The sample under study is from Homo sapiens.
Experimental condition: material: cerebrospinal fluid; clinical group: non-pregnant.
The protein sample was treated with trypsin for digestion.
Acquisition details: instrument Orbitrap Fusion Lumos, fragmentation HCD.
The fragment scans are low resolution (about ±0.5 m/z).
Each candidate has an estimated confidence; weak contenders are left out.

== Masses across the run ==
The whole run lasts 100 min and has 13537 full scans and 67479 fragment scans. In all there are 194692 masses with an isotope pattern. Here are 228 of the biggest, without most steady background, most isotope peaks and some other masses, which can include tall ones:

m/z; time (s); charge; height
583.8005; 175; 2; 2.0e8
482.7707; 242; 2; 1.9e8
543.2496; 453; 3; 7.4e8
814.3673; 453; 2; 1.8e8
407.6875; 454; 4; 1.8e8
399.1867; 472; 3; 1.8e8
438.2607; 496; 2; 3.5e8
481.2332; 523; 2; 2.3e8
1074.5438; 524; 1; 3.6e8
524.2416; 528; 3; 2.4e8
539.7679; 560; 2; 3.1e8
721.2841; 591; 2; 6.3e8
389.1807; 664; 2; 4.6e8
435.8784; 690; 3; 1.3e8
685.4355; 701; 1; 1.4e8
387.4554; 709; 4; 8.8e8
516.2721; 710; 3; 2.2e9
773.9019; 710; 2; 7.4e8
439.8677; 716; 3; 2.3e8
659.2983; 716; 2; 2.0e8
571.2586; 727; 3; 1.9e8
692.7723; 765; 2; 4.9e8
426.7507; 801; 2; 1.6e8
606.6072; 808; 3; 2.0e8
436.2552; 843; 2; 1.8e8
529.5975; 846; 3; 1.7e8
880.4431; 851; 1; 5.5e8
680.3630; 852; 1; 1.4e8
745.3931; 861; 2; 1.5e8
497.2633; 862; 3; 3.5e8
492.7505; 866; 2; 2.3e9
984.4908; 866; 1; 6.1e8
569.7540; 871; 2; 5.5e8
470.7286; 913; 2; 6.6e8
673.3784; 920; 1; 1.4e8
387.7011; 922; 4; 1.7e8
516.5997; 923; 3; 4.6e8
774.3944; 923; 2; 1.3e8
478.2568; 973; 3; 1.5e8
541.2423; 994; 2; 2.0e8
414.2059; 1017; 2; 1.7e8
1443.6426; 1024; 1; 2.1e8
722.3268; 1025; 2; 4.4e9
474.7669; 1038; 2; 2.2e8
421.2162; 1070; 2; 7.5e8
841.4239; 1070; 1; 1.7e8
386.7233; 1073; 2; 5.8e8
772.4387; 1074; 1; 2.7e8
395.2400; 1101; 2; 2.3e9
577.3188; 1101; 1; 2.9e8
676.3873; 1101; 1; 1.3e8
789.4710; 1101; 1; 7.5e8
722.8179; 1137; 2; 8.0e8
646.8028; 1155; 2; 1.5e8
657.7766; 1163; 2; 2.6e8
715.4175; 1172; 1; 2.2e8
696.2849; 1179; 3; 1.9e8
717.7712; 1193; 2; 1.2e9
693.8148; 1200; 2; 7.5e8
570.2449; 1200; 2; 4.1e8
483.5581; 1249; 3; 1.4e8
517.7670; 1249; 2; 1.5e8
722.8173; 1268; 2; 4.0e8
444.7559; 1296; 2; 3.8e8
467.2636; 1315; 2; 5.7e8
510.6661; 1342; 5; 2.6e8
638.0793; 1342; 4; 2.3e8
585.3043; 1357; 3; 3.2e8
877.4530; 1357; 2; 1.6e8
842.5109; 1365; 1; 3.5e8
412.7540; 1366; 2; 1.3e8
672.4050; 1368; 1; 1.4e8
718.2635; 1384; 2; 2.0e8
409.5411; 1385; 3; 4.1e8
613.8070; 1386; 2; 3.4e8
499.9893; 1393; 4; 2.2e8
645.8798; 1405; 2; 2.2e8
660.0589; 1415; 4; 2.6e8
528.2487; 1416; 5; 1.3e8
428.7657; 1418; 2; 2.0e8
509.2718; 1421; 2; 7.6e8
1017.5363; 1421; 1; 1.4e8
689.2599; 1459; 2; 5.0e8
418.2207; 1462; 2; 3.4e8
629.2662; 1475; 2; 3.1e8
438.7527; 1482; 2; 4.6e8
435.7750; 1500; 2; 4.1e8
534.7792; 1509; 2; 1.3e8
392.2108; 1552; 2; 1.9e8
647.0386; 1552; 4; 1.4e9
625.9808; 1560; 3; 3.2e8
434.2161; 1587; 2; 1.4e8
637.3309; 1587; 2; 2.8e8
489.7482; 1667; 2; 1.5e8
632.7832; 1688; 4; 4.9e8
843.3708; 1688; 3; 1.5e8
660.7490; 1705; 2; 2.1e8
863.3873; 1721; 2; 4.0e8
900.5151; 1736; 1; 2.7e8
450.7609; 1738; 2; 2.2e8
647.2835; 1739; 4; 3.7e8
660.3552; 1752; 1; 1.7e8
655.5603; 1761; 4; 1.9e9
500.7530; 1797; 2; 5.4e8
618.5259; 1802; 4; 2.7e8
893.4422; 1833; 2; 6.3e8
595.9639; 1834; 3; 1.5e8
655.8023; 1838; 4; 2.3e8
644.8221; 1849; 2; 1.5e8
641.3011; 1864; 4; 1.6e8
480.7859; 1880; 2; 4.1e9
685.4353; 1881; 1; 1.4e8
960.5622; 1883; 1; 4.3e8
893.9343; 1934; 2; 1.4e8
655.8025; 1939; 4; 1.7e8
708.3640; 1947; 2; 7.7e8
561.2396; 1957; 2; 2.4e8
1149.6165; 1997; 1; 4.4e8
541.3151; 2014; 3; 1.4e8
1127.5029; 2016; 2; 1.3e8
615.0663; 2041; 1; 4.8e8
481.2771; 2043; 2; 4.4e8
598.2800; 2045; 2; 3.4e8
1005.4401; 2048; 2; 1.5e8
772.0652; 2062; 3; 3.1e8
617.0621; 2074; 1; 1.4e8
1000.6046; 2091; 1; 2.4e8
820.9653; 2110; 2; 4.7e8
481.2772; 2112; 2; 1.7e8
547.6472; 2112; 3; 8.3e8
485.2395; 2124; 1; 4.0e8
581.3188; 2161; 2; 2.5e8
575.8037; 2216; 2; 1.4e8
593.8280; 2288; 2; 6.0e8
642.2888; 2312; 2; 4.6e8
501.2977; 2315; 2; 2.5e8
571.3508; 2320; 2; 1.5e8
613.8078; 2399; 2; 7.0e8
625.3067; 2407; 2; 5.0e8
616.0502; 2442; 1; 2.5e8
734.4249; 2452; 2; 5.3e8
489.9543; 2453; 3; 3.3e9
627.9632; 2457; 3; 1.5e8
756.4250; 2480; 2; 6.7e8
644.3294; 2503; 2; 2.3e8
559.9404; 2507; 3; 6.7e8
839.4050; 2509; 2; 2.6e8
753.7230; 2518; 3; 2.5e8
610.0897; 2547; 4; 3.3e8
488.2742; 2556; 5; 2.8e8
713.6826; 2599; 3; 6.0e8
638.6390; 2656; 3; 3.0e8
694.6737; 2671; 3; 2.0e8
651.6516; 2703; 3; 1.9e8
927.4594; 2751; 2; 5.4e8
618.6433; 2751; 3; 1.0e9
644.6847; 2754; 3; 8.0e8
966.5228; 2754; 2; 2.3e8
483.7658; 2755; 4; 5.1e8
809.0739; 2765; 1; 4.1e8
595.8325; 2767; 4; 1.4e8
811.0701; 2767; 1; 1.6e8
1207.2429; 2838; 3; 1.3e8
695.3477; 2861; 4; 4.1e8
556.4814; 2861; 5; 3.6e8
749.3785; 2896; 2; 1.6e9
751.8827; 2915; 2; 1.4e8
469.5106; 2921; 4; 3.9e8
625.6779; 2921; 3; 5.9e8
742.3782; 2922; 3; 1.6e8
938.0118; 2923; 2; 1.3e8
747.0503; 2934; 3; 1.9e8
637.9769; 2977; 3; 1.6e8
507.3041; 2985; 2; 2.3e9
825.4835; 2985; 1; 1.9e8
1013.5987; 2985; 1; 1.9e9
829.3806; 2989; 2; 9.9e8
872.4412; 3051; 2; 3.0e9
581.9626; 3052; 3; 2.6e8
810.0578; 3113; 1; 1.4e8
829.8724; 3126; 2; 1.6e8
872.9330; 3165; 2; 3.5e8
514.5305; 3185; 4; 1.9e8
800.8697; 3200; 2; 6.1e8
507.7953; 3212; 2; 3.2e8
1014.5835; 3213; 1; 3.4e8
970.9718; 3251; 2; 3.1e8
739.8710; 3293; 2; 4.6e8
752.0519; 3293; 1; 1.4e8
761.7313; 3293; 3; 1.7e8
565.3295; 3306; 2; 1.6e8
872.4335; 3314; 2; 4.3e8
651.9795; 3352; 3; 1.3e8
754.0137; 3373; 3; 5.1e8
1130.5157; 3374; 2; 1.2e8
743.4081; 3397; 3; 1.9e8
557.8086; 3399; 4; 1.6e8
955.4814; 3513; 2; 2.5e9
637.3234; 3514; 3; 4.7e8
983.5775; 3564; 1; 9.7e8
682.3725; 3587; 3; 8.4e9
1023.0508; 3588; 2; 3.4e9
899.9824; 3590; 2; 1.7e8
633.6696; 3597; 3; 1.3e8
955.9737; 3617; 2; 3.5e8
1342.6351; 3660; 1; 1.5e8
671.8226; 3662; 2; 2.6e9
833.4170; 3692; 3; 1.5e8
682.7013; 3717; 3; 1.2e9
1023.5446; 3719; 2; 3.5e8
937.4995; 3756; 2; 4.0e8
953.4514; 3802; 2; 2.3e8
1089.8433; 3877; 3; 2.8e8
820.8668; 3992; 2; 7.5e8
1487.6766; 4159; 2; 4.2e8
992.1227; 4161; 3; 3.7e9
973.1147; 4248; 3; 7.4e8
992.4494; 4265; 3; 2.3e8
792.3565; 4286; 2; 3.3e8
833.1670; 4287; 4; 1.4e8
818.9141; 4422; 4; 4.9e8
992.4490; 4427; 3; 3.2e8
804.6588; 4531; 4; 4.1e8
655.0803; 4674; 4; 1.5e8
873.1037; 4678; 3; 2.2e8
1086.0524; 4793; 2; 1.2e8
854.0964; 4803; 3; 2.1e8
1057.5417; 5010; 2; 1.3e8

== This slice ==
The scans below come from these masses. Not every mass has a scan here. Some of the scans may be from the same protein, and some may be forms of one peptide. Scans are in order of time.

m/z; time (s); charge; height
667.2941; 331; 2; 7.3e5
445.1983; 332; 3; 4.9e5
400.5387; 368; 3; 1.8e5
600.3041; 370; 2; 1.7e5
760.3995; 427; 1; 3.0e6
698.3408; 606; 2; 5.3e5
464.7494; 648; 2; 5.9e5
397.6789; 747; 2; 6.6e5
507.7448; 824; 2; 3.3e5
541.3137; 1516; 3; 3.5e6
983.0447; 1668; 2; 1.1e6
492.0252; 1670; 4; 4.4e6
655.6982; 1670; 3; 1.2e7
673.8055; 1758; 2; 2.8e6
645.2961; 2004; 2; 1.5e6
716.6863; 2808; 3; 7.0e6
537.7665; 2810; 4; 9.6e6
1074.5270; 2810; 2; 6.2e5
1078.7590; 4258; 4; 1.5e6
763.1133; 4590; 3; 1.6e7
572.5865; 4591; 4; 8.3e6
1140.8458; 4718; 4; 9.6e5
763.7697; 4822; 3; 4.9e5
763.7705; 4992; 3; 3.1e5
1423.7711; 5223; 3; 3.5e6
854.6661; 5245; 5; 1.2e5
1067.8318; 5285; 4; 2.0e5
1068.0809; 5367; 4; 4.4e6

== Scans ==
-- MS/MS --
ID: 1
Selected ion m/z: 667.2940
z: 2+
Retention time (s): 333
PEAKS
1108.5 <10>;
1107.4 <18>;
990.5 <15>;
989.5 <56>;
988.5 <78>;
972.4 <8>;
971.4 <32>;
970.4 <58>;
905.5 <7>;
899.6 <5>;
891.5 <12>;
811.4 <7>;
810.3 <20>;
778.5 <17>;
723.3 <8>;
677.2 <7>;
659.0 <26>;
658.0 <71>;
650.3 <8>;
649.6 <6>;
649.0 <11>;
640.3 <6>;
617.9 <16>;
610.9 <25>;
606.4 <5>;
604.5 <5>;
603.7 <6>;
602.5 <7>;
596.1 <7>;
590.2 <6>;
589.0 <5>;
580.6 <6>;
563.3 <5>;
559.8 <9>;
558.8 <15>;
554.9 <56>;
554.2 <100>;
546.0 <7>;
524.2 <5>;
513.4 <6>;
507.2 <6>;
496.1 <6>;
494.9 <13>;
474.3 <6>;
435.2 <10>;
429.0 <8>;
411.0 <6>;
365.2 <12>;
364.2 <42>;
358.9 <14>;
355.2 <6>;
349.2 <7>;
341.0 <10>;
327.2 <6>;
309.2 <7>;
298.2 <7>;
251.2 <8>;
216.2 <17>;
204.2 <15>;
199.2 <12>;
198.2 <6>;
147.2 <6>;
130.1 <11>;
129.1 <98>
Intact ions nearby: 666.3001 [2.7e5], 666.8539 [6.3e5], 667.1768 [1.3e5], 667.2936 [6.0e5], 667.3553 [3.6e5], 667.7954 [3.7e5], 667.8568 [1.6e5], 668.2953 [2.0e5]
Top candidate: ILHC[Carbamidomethyl]SC[Carbamidomethyl]QAC[Carbamidomethyl]GK
Conf.: secure, 99%
Protein: Neuroblastoma suppressor of tumorigenicity 1 (NBL1, P41271)
Annotated peaks:
129.1	y1-H2O
147.2	y1
199.2	a2
204.2	y2
364.2	b3 or y3
435.2	y4
507.2	b4-NH3
524.2	b4
554.2	y9^2+
563.3	y5
610.9	y10^2+
658.0	parent-H2O^2+
723.3	y6
810.3	y7
811.4	y7 M+1
970.4	y8
971.4	y8 M+1
1107.4	y9
1108.5	y9 M+1

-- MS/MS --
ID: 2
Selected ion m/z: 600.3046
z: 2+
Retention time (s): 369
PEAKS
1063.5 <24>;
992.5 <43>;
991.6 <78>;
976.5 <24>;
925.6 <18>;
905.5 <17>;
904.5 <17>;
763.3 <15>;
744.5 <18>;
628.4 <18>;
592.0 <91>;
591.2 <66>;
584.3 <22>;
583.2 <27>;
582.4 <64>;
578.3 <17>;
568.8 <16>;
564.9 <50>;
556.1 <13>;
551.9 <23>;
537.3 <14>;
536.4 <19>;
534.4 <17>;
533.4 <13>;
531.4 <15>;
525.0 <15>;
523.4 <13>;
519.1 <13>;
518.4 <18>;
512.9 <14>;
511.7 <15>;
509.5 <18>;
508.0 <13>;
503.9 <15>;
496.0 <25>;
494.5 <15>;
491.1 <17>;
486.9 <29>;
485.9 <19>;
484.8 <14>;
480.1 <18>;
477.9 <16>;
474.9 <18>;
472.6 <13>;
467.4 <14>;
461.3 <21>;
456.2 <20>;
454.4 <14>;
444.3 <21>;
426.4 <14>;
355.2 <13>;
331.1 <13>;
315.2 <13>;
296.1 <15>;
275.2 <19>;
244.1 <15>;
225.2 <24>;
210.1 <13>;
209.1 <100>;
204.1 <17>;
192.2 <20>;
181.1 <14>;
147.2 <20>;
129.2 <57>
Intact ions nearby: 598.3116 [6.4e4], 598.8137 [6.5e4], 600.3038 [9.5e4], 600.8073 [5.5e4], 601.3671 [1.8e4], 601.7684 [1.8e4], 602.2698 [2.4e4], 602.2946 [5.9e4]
Top candidate: AHSC[Carbamidomethyl]PSVWKK
Conf.: secure, 99%
Protein: Vitamin K-dependent protein S (PROS1, P07225)
Annotated peaks:
129.2	y1-H2O
147.2	y1
181.1	a2
209.1	b2
275.2	y2
296.1	b3
456.2	b4
461.3	y3
564.9	y9^2+
591.2	parent-H2O^2+
744.5	y6
904.5	y7
925.6	b8
991.6	y8
992.5	y8 M+1

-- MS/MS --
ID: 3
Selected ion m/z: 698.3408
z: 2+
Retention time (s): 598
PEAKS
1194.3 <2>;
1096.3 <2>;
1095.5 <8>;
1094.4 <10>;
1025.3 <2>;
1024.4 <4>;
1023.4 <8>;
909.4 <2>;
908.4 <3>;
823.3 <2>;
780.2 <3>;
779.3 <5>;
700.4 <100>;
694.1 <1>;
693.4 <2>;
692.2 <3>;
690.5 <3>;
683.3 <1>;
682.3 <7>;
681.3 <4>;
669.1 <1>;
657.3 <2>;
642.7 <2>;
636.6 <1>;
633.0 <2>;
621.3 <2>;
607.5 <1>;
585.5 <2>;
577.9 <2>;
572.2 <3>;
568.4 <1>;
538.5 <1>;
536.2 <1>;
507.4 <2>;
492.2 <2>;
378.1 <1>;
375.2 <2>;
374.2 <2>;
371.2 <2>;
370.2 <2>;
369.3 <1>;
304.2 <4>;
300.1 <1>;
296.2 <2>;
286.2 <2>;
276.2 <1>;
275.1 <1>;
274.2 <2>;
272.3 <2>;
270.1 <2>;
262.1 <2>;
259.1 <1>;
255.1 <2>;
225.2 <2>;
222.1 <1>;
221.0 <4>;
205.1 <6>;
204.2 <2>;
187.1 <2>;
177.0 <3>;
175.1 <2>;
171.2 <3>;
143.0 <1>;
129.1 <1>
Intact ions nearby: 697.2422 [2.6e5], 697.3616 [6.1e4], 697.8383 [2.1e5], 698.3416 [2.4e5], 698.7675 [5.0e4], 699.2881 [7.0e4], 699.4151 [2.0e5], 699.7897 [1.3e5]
Top candidate: QLAN[Deamidated]SGKYC[Carbamidomethyl]TPR
Conf.: favoured, 70%
Other possibilities: Q[Deamidated]LANSGKYC[Carbamidomethyl]TPR (outside chance, 5%); something unlisted (outside chance, 25%)
Localization is not certain.
Protein: Lysine-specific demethylase 4C (KDM4C, Q9H3R0), if the peptide is right
Annotated peaks, taking the likeliest candidate:
175.1	y1
225.2	b2-NH3
255.1	y2-NH3
572.2	b6
682.3	b7-H2O
700.4	b7
1023.4	b9
1024.4	b9 M+1

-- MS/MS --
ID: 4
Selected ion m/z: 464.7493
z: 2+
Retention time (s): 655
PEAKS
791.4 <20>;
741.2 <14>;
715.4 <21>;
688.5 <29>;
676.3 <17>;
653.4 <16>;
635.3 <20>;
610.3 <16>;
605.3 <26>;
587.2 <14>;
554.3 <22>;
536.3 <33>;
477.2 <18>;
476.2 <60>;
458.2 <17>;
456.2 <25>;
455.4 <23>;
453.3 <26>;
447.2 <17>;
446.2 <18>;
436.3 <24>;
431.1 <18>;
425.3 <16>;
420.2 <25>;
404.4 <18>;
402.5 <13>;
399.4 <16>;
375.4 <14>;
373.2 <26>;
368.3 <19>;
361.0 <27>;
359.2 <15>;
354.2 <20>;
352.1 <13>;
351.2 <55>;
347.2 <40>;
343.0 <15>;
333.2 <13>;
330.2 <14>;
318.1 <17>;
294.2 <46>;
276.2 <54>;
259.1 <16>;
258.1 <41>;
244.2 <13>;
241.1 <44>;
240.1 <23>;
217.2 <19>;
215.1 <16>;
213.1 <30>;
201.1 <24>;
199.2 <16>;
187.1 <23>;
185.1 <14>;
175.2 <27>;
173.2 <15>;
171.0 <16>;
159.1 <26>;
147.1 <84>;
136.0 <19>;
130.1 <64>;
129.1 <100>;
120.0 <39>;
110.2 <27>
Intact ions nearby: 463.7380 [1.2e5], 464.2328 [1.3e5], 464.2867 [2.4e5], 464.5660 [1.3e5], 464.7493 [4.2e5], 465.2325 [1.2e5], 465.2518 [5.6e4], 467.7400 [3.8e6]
Top candidate: HCLVTVEK
Conf.: secure, 99%
Protein: Vitamin K-dependent protein S (PROS1, P07225)
Annotated peaks:
129.1	y1-H2O
147.1	y1
213.1	a2
241.1	b2
258.1	y2-H2O
276.2	y2
354.2	b3
375.4	y3
453.3	b4
476.2	y4
477.2	y4 M+1
536.3	b5-H2O
554.3	b5
635.3	b6-H2O
653.4	b6
688.5	y6
791.4	y7

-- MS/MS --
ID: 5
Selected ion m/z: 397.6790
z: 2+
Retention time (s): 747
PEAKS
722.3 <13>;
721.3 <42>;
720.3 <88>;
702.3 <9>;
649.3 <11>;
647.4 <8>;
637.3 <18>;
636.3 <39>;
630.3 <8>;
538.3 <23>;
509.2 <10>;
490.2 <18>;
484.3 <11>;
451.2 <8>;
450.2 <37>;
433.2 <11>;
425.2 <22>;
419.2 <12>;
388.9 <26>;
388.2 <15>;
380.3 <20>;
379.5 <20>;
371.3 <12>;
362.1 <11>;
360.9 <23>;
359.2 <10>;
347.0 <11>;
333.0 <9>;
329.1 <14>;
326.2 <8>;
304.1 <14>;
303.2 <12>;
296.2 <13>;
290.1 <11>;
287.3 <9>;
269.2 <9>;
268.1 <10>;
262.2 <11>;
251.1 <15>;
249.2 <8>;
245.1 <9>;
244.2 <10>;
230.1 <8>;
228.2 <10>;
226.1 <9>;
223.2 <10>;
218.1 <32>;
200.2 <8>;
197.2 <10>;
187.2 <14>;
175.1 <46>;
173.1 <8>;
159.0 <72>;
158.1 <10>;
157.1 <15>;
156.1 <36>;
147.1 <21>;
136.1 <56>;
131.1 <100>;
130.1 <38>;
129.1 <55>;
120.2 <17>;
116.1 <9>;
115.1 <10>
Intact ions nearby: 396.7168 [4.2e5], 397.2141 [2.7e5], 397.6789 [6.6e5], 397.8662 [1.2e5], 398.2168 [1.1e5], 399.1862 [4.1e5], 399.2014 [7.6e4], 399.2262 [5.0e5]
Top candidate: SAWCEAK
Conf.: secure, 99%
Protein: Neuroblastoma suppressor of tumorigenicity 1 (NBL1, P41271)
Annotated peaks:
129.1	y1-H2O
131.1	a2
147.1	y1
200.2	y2-H2O
218.1	y2
329.1	y3-H2O
388.9	parent-H2O^2+
433.2	y4-NH3
450.2	y4
451.2	y4 M+1
636.3	y5
637.3	y5 M+1

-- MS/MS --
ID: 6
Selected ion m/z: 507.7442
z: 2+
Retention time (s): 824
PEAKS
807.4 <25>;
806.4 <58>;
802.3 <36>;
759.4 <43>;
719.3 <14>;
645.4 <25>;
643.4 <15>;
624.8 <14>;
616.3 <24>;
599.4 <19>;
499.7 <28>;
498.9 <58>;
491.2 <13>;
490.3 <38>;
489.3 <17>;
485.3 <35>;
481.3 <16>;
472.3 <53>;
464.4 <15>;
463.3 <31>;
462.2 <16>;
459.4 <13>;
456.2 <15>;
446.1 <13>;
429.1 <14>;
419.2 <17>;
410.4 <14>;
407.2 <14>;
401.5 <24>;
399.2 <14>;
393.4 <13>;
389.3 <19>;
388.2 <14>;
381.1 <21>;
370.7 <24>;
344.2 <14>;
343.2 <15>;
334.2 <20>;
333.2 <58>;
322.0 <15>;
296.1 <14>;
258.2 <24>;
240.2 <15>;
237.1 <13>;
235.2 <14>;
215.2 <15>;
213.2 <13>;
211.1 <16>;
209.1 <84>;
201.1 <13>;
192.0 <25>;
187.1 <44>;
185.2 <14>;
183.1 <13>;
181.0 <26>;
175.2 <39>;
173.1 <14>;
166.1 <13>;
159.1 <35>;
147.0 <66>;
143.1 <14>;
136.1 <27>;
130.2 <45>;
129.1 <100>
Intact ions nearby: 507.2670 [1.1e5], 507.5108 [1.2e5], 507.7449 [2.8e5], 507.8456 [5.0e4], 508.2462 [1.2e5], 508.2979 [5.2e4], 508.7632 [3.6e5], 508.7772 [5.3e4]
Relative to scan 2, this peptide measures about 185.12 Da lighter. Shared peaks include that scan's b2, b3 and y1. Shifted by that mass, divided by the ion's charge: scan 2's y7 to 719.3 (y6 here), y8 to 806.4 (y7 here), y9^2+ to 472.3 (y8^2+ here).
Top candidate: AHSCPSVWK
Conf.: secure, 99%
Protein: Vitamin K-dependent protein S (PROS1, P07225)
Annotated peaks:
129.1	y1-H2O
147.0	y1
159.1	Imm-W
181.0	a2
209.1	b2
296.1	b3
333.2	y2
381.1	b4-H2O
399.2	b4
472.3	y8^2+
498.9	parent-H2O^2+
616.3	y5
719.3	y6
806.4	y7
807.4	y7 M+1

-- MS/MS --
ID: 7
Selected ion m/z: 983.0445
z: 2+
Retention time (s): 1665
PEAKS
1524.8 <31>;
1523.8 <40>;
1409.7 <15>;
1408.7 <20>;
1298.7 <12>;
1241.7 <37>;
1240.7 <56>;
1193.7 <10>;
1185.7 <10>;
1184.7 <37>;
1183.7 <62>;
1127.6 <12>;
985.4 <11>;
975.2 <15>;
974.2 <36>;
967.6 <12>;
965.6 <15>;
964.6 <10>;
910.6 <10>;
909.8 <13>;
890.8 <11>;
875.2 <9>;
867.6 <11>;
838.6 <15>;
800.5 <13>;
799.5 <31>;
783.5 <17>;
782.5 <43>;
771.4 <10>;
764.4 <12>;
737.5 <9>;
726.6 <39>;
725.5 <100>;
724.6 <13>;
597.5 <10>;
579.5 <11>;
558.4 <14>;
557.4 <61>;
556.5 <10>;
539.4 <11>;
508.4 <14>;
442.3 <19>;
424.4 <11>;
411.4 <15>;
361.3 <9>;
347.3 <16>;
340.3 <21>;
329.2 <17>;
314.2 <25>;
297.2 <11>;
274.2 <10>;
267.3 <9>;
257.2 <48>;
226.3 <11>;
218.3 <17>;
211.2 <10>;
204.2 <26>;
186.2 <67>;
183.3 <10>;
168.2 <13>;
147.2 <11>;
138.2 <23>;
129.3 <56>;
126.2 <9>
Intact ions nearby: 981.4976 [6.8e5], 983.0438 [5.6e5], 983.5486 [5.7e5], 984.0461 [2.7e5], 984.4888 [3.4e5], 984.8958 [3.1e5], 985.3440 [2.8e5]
Top candidate: ANAGKPKDPTFIPAPIQ[Deamidated]AK
Conf.: secure, 98%
Protein: Angiotensinogen (AGT, P01019)
Annotated peaks:
129.3	y1-H2O
147.2	y1
168.2	b2-H2O
186.2	b2
218.3	y2
257.2	b3
297.2	b4-NH3
314.2	b4
329.2	y3-H2O
347.3	y3
424.4	b5-H2O
442.3	b5
539.4	b6
557.4	y5
558.4	y5 M+1
725.5	y7
726.6	y7 M+1
764.4	b8-H2O
782.5	b8
783.5	b8 M+1
838.6	y8
890.8	y17^2+
974.2	parent-H2O^2+
1127.6	b11
1183.7	y11
1184.7	y11 M+1
1240.7	b12
1241.7	b12 M+1
1298.7	y12
1523.8	y14
1524.8	y14 M+1

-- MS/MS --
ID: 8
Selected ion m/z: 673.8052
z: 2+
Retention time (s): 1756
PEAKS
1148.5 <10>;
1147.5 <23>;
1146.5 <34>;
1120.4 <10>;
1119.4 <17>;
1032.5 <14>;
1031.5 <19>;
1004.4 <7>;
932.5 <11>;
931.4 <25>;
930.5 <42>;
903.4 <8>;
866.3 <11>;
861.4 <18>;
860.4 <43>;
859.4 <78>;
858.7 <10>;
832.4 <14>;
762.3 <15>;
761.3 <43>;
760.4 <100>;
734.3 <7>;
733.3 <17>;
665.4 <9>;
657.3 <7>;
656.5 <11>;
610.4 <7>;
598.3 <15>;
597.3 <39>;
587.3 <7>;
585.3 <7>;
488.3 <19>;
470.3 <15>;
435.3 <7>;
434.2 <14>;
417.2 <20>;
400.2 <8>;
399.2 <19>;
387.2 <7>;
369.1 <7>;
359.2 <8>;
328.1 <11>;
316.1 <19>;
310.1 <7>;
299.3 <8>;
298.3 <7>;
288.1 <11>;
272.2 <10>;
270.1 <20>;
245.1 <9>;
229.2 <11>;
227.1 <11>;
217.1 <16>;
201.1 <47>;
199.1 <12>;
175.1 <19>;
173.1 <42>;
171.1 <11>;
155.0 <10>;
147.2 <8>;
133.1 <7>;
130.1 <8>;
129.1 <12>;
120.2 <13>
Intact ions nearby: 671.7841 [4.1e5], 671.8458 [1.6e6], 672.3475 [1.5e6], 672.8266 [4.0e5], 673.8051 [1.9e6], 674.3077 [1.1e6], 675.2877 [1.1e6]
Top candidate: AEDTAVYYC[Carbamidomethyl]VR
Conf.: secure, 99%
Protein: Probable non-functional immunoglobulin heavy variable 3-35 (IGHV3-35, A0A0C4DH35)
Annotated peaks:
173.1	a2
175.1	y1
201.1	b2
288.1	a3
298.3	b3-H2O
316.1	b3
399.2	b4-H2O
417.2	b4
434.2	y3
470.3	b5-H2O
488.3	b5
587.3	b6
597.3	y4
598.3	y4 M+1
760.4	y5
761.3	y5 M+1
859.4	y6
860.4	y6 M+1
930.5	y7
931.4	y7 M+1
1031.5	y8
1032.5	y8 M+1
1146.5	y9
1147.5	y9 M+1

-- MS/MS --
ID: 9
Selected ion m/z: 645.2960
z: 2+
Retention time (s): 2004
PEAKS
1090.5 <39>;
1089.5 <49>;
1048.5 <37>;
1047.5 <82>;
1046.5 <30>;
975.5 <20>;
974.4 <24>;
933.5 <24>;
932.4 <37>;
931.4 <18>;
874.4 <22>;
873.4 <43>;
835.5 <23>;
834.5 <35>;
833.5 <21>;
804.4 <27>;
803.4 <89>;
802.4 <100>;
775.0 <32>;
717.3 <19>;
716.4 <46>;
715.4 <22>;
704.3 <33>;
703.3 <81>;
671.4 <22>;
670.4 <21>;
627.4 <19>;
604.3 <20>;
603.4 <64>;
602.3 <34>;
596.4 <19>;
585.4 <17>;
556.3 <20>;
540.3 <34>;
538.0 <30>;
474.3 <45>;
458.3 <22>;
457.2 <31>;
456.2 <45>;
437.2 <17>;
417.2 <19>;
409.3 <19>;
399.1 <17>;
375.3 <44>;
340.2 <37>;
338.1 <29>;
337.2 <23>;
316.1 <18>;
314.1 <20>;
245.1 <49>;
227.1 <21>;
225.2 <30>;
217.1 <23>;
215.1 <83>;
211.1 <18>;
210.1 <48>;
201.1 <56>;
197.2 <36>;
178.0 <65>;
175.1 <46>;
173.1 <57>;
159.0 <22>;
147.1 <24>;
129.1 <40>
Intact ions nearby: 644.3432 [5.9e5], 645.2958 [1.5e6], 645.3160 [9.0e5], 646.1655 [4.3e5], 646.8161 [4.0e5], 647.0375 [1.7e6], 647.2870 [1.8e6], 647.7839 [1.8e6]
Compared with scan 8, this peptide measures about 57.02 Da lighter. Shared peaks include that scan's b2, b3, b4 and y1. Moved by the same mass: scan 8's y4 to 540.3, y5 to 703.3, y6 to 802.4, y7 to 873.4, y8 to 974.4.
Top candidate: AEDTAVYYCVR
Conf.: secure, 99%
Protein: Probable non-functional immunoglobulin heavy variable 3-35 (IGHV3-35, A0A0C4DH35)
Annotated peaks:
173.1	a2
175.1	y1
201.1	b2
316.1	b3
399.1	b4-H2O
417.2	b4
437.2	y7^2+
540.3	y4
703.3	y5
704.3	y5 M+1
802.4	y6
873.4	y7
874.4	y7 M+1
974.4	y8
1089.5	y9
1090.5	y9 M+1

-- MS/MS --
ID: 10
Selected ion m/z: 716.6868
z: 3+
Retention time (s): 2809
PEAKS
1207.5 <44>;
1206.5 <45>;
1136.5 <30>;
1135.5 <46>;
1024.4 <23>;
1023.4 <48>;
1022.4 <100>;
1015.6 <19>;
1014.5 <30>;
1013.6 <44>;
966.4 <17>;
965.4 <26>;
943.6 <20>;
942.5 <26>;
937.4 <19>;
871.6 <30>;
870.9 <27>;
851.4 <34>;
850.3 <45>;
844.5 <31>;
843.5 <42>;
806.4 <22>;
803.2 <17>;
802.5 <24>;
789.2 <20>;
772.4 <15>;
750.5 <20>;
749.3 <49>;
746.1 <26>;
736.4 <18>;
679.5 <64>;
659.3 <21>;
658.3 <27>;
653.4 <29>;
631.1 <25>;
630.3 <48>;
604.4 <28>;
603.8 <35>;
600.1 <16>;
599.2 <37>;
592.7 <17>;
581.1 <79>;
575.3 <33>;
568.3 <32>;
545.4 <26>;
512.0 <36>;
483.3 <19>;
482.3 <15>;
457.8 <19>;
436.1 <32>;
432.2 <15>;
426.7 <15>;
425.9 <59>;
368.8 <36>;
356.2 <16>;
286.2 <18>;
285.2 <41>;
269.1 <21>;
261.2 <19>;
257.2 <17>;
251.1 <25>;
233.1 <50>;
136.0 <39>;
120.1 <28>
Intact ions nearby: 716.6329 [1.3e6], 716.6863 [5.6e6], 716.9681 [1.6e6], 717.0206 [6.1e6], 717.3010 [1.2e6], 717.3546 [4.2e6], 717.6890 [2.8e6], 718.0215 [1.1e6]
Top candidate: IFFHLNAVALGDGGHYTC[Carbamidomethyl]R
Conf.: secure, 99%
Protein: Alpha-1B-glycoprotein (A1BG, P04217)
Annotated peaks:
120.1	Imm-F
136.0	Imm-Y
233.1	a2
261.2	b2
368.8	y5^2+
425.9	y7^2+
436.1	y3
483.3	y8^2+
512.0	y9^2+
545.4	b4
568.3	y10^2+
581.1	y16^3+
592.7	b11^2+
599.2	y4
600.1	y4 M+1
603.8	y11^2+
630.3	y17^3+ or a5
653.4	y12^2+
658.3	b5
736.4	y5
746.1	y14^2+
772.4	b6
802.5	y15^2+
843.5	b7
850.3	y7
870.9	y16^2+
942.5	b8
943.6	b8 M+1
965.4	y8
966.4	y8 M+1
1013.6	b9
1014.5	b9 M+1
1022.4	y9
1023.4	y9 M+1
1135.5	y10
1136.5	y10 M+1
1206.5	y11

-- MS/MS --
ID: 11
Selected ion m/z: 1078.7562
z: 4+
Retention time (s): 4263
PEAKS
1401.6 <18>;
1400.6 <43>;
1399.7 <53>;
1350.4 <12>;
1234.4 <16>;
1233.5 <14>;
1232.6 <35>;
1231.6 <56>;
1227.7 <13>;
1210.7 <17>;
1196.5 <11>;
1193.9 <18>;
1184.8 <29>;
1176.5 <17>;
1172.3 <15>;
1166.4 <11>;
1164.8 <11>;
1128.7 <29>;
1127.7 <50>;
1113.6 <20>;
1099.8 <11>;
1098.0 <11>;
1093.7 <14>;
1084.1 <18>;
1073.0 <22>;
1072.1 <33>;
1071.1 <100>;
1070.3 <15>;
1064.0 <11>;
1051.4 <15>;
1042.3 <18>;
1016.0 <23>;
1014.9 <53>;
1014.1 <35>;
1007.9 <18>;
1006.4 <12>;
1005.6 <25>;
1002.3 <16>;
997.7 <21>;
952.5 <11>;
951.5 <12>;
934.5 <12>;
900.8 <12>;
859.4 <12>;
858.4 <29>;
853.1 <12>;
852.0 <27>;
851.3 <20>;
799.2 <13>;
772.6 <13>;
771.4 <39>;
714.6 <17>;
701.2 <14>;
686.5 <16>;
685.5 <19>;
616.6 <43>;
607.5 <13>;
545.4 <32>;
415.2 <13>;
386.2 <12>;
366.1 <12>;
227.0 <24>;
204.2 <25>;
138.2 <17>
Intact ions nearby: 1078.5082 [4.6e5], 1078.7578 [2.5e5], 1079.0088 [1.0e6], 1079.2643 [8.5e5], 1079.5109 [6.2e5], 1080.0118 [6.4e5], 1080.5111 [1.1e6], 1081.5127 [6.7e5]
Top candidate: YRLHDNQN[Deamidated]GWSGDSAPVELILSDETLPAPEFSPEPESGR via the M+1 peak
Conf.: uncertain, 55%
Other possibilities: YRLHDNQ[Deamidated]N[Deamidated]GWSGDSAPVELILSDETLPAPEFSPEPESGR (outside chance, 5%); something unlisted (uncertain, 40%)
Either deamidation, or the instrument picked a heavier isotope.
Protein: Alpha-1B-glycoprotein (A1BG, P04217), if the peptide is right
Annotated peaks, taking the likeliest candidate:
386.2	y7^2+
415.2	b3-H2O
545.4	y5
616.6	y11^2+
685.5	b5
714.6	b19^3+
771.4	y7
772.6	y7 M+1
852.0	b15^2+
858.4	y8
859.4	y8 M+1
1005.6	y9
1006.4	y9 M+1
1014.9	b18^2+
1071.1	b19^2+
1127.7	b20^2+
1227.7	b22^2+
1231.6	y11
1232.6	y11 M+1
1399.7	y13
1400.6	y13 M+1

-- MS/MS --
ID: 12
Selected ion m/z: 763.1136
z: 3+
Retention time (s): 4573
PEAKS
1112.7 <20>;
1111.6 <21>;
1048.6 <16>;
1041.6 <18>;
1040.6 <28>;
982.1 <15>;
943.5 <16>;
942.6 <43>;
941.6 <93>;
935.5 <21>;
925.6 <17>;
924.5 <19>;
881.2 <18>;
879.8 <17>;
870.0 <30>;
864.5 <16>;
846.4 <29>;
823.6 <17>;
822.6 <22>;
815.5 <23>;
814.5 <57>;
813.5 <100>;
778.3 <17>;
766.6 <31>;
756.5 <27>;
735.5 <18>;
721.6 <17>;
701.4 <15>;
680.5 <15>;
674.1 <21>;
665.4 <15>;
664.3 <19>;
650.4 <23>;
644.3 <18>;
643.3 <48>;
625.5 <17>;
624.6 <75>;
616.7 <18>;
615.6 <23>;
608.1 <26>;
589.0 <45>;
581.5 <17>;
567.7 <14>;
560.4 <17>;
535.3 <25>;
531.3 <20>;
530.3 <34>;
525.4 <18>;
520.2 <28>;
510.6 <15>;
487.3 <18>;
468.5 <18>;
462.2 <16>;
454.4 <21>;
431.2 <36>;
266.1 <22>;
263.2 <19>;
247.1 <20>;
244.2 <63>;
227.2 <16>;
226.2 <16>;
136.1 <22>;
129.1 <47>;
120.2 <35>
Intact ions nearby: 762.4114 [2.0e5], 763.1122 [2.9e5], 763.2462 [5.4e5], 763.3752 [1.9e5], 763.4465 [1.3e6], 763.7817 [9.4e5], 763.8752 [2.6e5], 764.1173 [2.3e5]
Top candidate: LDAHKVLSALQAVQGLLVAQGR
Conf.: secure, 99%
Protein: Angiotensinogen (AGT, P01019)
Annotated peaks:
431.2	y4
468.5	b9^2+
530.3	y5
589.0	b11^2+
624.6	b12^2+
643.3	y6
644.3	y6 M+1
674.1	b13^2+
756.5	y7
766.6	b15^2+
813.5	y8
814.5	y8 M+1
864.5	b8
879.8	b17^2+
924.5	y9-NH3
935.5	b9
941.6	y9
942.6	y9 M+1
1040.6	y10
1041.6	y10 M+1
1048.6	b10
1111.6	y11

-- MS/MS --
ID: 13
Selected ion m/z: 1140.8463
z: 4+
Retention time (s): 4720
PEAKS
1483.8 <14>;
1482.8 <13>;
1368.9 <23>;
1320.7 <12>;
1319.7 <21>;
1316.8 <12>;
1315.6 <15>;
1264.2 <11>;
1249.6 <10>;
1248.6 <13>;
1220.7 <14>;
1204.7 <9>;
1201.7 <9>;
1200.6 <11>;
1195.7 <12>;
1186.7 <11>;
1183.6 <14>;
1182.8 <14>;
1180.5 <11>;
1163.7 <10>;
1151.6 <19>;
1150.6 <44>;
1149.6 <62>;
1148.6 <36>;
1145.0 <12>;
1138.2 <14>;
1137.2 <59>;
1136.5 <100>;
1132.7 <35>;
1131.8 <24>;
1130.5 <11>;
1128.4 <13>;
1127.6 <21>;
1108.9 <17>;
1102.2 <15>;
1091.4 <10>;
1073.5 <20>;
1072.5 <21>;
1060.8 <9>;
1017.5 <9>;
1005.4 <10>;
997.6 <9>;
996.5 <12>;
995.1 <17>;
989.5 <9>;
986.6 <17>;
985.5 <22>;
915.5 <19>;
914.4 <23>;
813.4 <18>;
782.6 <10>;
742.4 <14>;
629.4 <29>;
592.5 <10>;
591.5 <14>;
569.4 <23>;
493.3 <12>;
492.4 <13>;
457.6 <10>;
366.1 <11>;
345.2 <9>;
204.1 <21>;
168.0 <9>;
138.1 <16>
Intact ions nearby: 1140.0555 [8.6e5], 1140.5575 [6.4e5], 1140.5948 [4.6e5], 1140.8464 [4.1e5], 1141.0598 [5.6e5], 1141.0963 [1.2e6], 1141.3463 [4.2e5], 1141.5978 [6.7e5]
Top candidate: EPTESTQQLNKPEVLEVTLNRPFLFAVYDQSATALHFLGR via the M+1 peak
Conf.: favoured, 70%
Other possibilities: EPTESTQQLNKPEVLEVTLN[Deamidated]RPFLFAVYDQSATALHFLGR (outside chance, 10%); something unlisted (outside chance, 20%)
Protein: Angiotensinogen (AGT, P01019), if the peptide is right
Annotated peaks, taking the likeliest candidate:
345.2	y3
492.4	y4
629.4	y5
742.4	y6
813.4	y7
914.4	y8
985.5	y9
986.6	y9 M+1
995.1	b26^3+
996.5	b9-H2O
997.6	b9-H2O M+1
1072.5	y10
1102.2	y29^3+
1182.8	y31^3+
1200.6	y11
1201.7	y11 M+1
1315.6	y12
1316.8	y12 M+1
1368.9	y24^2+
1482.8	b26-H2O^2+ or b13

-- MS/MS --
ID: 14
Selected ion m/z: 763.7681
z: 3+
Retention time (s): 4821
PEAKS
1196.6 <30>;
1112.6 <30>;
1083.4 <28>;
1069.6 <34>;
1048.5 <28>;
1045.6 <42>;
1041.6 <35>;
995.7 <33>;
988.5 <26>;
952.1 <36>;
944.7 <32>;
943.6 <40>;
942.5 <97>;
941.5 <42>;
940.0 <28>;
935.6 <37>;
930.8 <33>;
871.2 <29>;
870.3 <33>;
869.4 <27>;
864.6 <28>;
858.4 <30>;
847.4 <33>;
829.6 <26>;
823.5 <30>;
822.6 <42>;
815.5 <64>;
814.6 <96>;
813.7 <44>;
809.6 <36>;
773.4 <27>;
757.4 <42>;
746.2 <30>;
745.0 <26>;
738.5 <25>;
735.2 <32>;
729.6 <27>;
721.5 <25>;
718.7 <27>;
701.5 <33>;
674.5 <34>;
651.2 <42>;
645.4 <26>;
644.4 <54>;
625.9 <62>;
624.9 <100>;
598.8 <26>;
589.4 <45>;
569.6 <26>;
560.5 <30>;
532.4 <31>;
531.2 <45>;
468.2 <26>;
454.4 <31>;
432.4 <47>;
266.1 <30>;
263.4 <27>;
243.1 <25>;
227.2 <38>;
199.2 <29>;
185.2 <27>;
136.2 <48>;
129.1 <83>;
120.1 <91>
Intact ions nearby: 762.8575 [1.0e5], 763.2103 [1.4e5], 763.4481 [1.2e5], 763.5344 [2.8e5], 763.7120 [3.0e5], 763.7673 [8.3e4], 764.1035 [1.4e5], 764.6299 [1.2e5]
Compared with scan 12, this peptide measures about 1.96 Da heavier. Shared peaks include that scan's b8, b9, b9^2+, b10, b11^2+, b12^2+ and b13^2+.
Top candidate: LDAHKVLSALQ[Deamidated]AVQGLLVAQ[Deamidated]GR
Conf.: secure, 98%
Protein: Angiotensinogen (AGT, P01019)
Annotated peaks:
432.4	y4
468.2	b9^2+
531.2	y5
589.4	b11^2+
624.9	b12^2+
644.4	y6
645.4	y6 M+1
674.5	b13^2+
729.6	b14-H2O^2+
738.5	b14^2+
757.4	y7
813.7	y16^2+
814.6	y8
815.5	y8 M+1
864.6	b8
935.6	b9
942.5	y9
943.6	y9 M+1
995.7	y19^2+
1041.6	y10
1048.5	b10
1112.6	y11

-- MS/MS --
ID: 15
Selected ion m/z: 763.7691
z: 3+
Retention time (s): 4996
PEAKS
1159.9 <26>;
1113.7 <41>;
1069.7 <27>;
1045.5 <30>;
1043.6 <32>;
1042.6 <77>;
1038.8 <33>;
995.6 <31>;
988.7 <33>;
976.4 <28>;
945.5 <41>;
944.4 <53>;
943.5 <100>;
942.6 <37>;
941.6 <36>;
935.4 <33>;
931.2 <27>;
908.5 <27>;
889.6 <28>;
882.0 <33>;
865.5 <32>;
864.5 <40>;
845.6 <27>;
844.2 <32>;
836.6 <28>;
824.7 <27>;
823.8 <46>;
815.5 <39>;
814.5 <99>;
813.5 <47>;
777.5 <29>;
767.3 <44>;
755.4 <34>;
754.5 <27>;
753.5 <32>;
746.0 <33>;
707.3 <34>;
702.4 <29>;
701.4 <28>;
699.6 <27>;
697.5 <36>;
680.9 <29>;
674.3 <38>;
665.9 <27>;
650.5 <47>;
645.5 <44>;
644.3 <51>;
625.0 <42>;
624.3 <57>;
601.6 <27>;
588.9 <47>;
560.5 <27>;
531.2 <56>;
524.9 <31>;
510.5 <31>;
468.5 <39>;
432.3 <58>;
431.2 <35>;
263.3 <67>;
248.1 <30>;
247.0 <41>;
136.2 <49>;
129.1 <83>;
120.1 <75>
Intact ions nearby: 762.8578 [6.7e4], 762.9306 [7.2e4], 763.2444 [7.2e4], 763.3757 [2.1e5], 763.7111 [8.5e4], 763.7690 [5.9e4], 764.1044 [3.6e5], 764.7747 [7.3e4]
Same precursor as scan 14, but 3 min later. A modification may sit on another residue here, which would move the fragments between the two sites. The peaks in common include that scan's b11^2+, b13^2+, y4, y5, y6, y8, y16^2+ and y19^2+.
Top candidate: LDAHKVLSALQAVQ[Deamidated]GLLVAQ[Deamidated]GR
Conf.: probable, 90%
Protein: Angiotensinogen (AGT, P01019)
Annotated peaks:
432.3	y4
468.5	b9^2+
524.9	b10^2+
531.2	y5
588.9	b11^2+
624.3	b12^2+
644.3	y6
674.3	b13^2+
767.3	b15^2+
777.5	b7
813.5	y16^2+
814.5	y8
815.5	y8 M+1
823.8	b16^2+
864.5	b8
943.5	y9
944.4	y9 M+1
995.6	y19^2+
1042.6	y10
1043.6	y10 M+1
1113.7	y11

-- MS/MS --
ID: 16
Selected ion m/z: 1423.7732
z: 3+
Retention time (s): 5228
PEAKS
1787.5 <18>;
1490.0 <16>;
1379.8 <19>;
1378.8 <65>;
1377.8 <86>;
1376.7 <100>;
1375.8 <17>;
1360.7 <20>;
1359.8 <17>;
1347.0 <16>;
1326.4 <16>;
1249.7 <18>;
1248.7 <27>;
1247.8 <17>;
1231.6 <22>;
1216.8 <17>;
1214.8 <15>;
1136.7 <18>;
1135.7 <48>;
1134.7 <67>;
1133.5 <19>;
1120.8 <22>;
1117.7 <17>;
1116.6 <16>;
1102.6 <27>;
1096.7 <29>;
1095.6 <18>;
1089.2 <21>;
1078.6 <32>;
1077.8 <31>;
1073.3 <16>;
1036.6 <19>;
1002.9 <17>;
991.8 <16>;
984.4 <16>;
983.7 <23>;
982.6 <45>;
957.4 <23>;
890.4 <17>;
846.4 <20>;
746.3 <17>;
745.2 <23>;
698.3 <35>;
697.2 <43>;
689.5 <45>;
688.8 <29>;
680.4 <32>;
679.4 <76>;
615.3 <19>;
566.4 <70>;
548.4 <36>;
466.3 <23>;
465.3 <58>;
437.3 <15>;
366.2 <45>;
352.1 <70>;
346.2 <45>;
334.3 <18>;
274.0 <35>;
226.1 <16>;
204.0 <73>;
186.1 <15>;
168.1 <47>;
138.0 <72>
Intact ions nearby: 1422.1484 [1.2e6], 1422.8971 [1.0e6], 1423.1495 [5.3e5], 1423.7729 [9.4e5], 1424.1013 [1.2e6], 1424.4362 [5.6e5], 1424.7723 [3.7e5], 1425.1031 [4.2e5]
Top candidate: TIHLTMPQLVLQGSYDLQDLLAQAELPAILHTELNLQK via the M+1 peak
Conf.: probable, 85%
Other possibilities: something unlisted (outside chance, 15%)
Protein: Angiotensinogen (AGT, P01019)
Annotated peaks:
334.3	b3-H2O
352.1	b3
437.3	a4
465.3	b4
466.3	b4 M+1
548.4	y9^2+ or b5-H2O
566.4	b5
615.3	y5
679.4	b6-H2O or b12-H2O^2+
688.8	b12^2+ or y12^2+
697.2	b6
982.6	y8
983.7	y8 M+1
1077.8	b19^2+
1078.6	y29^3+ or y9-NH3
1095.6	y9
1116.6	b10-H2O or y30^3+
1117.7	b10-NH3
1134.7	b10
1135.7	b10 M+1
1247.8	b11
1359.8	y12-NH3
1375.8	b12
1376.7	y12
1377.8	y12 M+1
1490.0	y13

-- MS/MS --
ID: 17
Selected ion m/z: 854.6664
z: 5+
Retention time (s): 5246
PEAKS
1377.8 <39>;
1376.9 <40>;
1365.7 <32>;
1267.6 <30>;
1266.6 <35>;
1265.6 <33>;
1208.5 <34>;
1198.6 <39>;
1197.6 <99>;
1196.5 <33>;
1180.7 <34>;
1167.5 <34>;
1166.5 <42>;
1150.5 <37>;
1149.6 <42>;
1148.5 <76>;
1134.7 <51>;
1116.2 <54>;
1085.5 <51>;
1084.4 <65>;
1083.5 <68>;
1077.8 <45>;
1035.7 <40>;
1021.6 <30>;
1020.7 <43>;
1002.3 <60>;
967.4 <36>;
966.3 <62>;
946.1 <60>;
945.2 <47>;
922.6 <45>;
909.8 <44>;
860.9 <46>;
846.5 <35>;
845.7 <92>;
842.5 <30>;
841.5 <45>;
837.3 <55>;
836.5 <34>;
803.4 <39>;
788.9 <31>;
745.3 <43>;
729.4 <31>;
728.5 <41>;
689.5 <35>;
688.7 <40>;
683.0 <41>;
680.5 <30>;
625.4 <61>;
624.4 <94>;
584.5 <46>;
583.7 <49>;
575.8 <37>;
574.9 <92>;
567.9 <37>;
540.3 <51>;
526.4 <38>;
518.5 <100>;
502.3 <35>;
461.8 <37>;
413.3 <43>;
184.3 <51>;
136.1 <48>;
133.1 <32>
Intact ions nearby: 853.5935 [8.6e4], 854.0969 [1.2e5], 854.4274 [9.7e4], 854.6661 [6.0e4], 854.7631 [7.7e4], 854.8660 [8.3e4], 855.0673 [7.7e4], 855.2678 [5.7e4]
Top candidate: TIHLTMPQLVLQGSYDLQDLLAQAELPAILHTELNLQK via the M+1 peak
Conf.: favoured, 80%
Other possibilities: TIHLTMPQLVLQGSYDLQDLLAQ[Deamidated]AELPAILHTELNLQK (outside chance, 5%); something unlisted (outside chance, 15%)
Either deamidation, or the instrument picked a heavier isotope.
Protein: Angiotensinogen (AGT, P01019)
Annotated peaks, taking the likeliest candidate:
136.1	Imm-Y
461.8	b8^2+
502.3	y4
518.5	b9^2+
567.9	b10^2+
624.4	b11^2+
845.7	y7
846.5	y7 M+1
922.6	b8
1035.7	b9
1077.8	b19^2+
1208.5	y10
1376.9	y12
1377.8	y12 M+1

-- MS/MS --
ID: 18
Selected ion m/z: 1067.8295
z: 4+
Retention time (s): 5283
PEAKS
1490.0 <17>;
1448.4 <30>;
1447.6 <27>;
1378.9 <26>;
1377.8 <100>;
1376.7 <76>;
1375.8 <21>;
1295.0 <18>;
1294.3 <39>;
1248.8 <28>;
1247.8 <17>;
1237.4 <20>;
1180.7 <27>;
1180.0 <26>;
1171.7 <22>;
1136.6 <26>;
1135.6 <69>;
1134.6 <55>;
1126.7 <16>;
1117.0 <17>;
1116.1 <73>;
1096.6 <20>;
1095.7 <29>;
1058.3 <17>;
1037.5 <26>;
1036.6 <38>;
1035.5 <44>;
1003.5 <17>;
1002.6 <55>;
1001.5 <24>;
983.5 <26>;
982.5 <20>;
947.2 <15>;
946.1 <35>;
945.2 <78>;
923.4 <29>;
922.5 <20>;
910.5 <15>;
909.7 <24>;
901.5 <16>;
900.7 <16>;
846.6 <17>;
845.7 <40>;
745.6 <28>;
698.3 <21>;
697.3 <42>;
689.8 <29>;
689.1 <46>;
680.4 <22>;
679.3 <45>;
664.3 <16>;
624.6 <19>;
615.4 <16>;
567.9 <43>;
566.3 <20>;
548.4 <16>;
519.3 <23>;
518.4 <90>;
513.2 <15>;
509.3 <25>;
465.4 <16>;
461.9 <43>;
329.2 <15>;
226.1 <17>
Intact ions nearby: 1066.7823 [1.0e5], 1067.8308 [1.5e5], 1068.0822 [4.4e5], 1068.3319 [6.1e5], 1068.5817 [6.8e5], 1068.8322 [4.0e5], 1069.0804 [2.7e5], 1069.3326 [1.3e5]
Top candidate: TIHLTMPQLVLQGSYDLQDLLAQAELPAILHTELNLQK
Conf.: secure, 99%
Protein: Angiotensinogen (AGT, P01019)
Annotated peaks:
461.9	b8^2+
465.4	b4
518.4	b9^2+
548.4	y9^2+ or b5-H2O
566.3	b5
567.9	b10^2+
615.4	y5
624.6	b11^2+
679.3	b6-H2O
680.4	b6-H2O M+1
689.1	y12^2+
697.3	b6
698.3	b6 M+1
745.6	y13^2+
845.7	y15^2+ or y7
909.7	y16^2+
922.5	b8
945.2	y17^2+
982.5	y8
1001.5	y18^2+
1035.5	b9
1058.3	y19^2+
1095.7	y9
1096.6	y9 M+1
1116.1	y20^2+
1134.6	b10
1180.0	y21^2+
1247.8	b11
1375.8	b12
1376.7	y12
1447.6	y26^2+
1490.0	y13

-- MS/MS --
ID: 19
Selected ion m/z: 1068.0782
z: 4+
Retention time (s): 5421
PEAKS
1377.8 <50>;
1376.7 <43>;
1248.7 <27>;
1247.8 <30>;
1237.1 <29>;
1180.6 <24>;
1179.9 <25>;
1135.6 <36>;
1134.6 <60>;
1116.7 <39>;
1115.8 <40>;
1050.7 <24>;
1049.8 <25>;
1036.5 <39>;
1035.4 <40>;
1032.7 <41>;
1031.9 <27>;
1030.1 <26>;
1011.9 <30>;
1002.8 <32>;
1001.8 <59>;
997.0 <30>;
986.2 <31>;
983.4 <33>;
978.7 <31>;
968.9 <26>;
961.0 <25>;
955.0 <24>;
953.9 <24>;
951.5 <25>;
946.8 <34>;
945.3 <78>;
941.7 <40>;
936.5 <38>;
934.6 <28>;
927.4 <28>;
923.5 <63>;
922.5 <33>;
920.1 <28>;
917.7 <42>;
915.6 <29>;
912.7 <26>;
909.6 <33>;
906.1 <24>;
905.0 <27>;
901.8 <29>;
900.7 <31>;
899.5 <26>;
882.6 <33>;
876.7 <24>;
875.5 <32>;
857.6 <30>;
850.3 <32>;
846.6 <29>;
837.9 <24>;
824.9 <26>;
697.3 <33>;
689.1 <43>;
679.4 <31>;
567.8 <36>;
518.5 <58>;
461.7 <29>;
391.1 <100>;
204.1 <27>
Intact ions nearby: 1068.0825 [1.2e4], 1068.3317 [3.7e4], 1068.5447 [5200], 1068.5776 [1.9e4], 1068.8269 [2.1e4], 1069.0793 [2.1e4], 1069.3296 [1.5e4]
Against scan 18, this peptide measures about 0.99 Da heavier. Shared peaks include scan 18's b8, b8^2+, b9, b9^2+, b10, b10^2+, b11 and y21^2+.
Top candidate: TIHLTMPQLVLQGSYDLQDLLAQAELPAILHTELNLQ[Deamidated]K
Conf.: favoured, 65%
Other possibilities: TIHLTMPQLVLQGSYDLQDLLAQAELPAILHTELN[Deamidated]LQK (outside chance, 15%); something unlisted (outside chance, 20%)
Localization is not certain.
Protein: Angiotensinogen (AGT, P01019), if the peptide is right
Annotated peaks, taking the likeliest candidate:
461.7	b8^2+
518.5	b9^2+
567.8	b10^2+
697.3	b6
824.9	y22^3+
846.6	y7
899.5	b16^2+
917.7	y24^3+
922.5	b8
946.8	y25^3+
983.4	y8
1035.4	b9
1049.8	y19-H2O^2+
1134.6	b10
1135.6	b10 M+1
1179.9	y21^2+
1237.1	y22^2+
1247.8	b11
1248.7	b11 M+1
1377.8	y12

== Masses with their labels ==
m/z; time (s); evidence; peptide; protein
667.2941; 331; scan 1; ILHC[Carbamidomethyl]SC[Carbamidomethyl]QAC[Carbamidomethyl]GK; NBL1
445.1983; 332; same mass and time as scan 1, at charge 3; ILHC[Carbamidomethyl]SC[Carbamidomethyl]QAC[Carbamidomethyl]GK; NBL1
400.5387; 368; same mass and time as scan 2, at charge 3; AHSC[Carbamidomethyl]PSVWKK; PROS1
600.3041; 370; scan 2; AHSC[Carbamidomethyl]PSVWKK; PROS1
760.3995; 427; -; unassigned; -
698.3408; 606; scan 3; QLAN[Deamidated]SGKYC[Carbamidomethyl]TPR (uncertain); KDM4C, if the peptide is right
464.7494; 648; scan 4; HCLVTVEK; PROS1
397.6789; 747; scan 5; SAWCEAK; NBL1
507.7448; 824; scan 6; AHSCPSVWK; PROS1
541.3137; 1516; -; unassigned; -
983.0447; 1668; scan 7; ANAGKPKDPTFIPAPIQ[Deamidated]AK; AGT
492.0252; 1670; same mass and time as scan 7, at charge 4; ANAGKPKDPTFIPAPIQ[Deamidated]AK; AGT
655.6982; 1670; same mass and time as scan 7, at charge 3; ANAGKPKDPTFIPAPIQ[Deamidated]AK; AGT
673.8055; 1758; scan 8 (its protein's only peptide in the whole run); AEDTAVYYC[Carbamidomethyl]VR; IGHV3-35 (rests on one peptide)
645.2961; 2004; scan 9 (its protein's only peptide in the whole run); AEDTAVYYCVR; IGHV3-35 (rests on one peptide)
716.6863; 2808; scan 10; IFFHLNAVALGDGGHYTC[Carbamidomethyl]R; A1BG
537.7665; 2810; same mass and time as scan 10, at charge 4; IFFHLNAVALGDGGHYTC[Carbamidomethyl]R; A1BG
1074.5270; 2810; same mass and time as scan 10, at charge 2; IFFHLNAVALGDGGHYTC[Carbamidomethyl]R; A1BG
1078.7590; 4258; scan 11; YRLHDNQN[Deamidated]GWSGDSAPVELILSDETLPAPEFSPEPESGR via the M+1 peak (uncertain); A1BG, if the peptide is right
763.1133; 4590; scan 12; LDAHKVLSALQAVQGLLVAQGR; AGT
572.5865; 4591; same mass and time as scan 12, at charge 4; LDAHKVLSALQAVQGLLVAQGR; AGT
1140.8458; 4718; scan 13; EPTESTQQLNKPEVLEVTLNRPFLFAVYDQSATALHFLGR via the M+1 peak (uncertain); AGT, if the peptide is right
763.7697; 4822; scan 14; LDAHKVLSALQ[Deamidated]AVQGLLVAQ[Deamidated]GR; AGT
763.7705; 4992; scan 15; LDAHKVLSALQAVQ[Deamidated]GLLVAQ[Deamidated]GR; AGT
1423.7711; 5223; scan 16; TIHLTMPQLVLQGSYDLQDLLAQAELPAILHTELNLQK via the M+1 peak; AGT
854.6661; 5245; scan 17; TIHLTMPQLVLQGSYDLQDLLAQAELPAILHTELNLQK via the M+1 peak (uncertain); AGT
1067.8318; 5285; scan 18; TIHLTMPQLVLQGSYDLQDLLAQAELPAILHTELNLQK; AGT
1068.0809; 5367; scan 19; TIHLTMPQLVLQGSYDLQDLLAQAELPAILHTELNLQ[Deamidated]K (uncertain); AGT, if the peptide is right

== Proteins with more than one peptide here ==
- Scans 1 and 5: 2 peptides of Neuroblastoma suppressor of tumorigenicity 1 (NBL1, P41271). These scans cover residues 32-38 and 115-125 of its 181 residues.
- Scans 2, 4 and 6: 3 peptides of Vitamin K-dependent protein S (PROS1, P07225). These scans cover residues 474-481 and 663-672 of its 676 residues.
- Scans 7, 12, 14, 15, 16, 17 and 18: 3 peptides of Angiotensinogen (AGT, P01019). These scans cover residues 48-66, 166-187 and 367-404 of its 476 residues. Scans 13 and 19 may belong here too.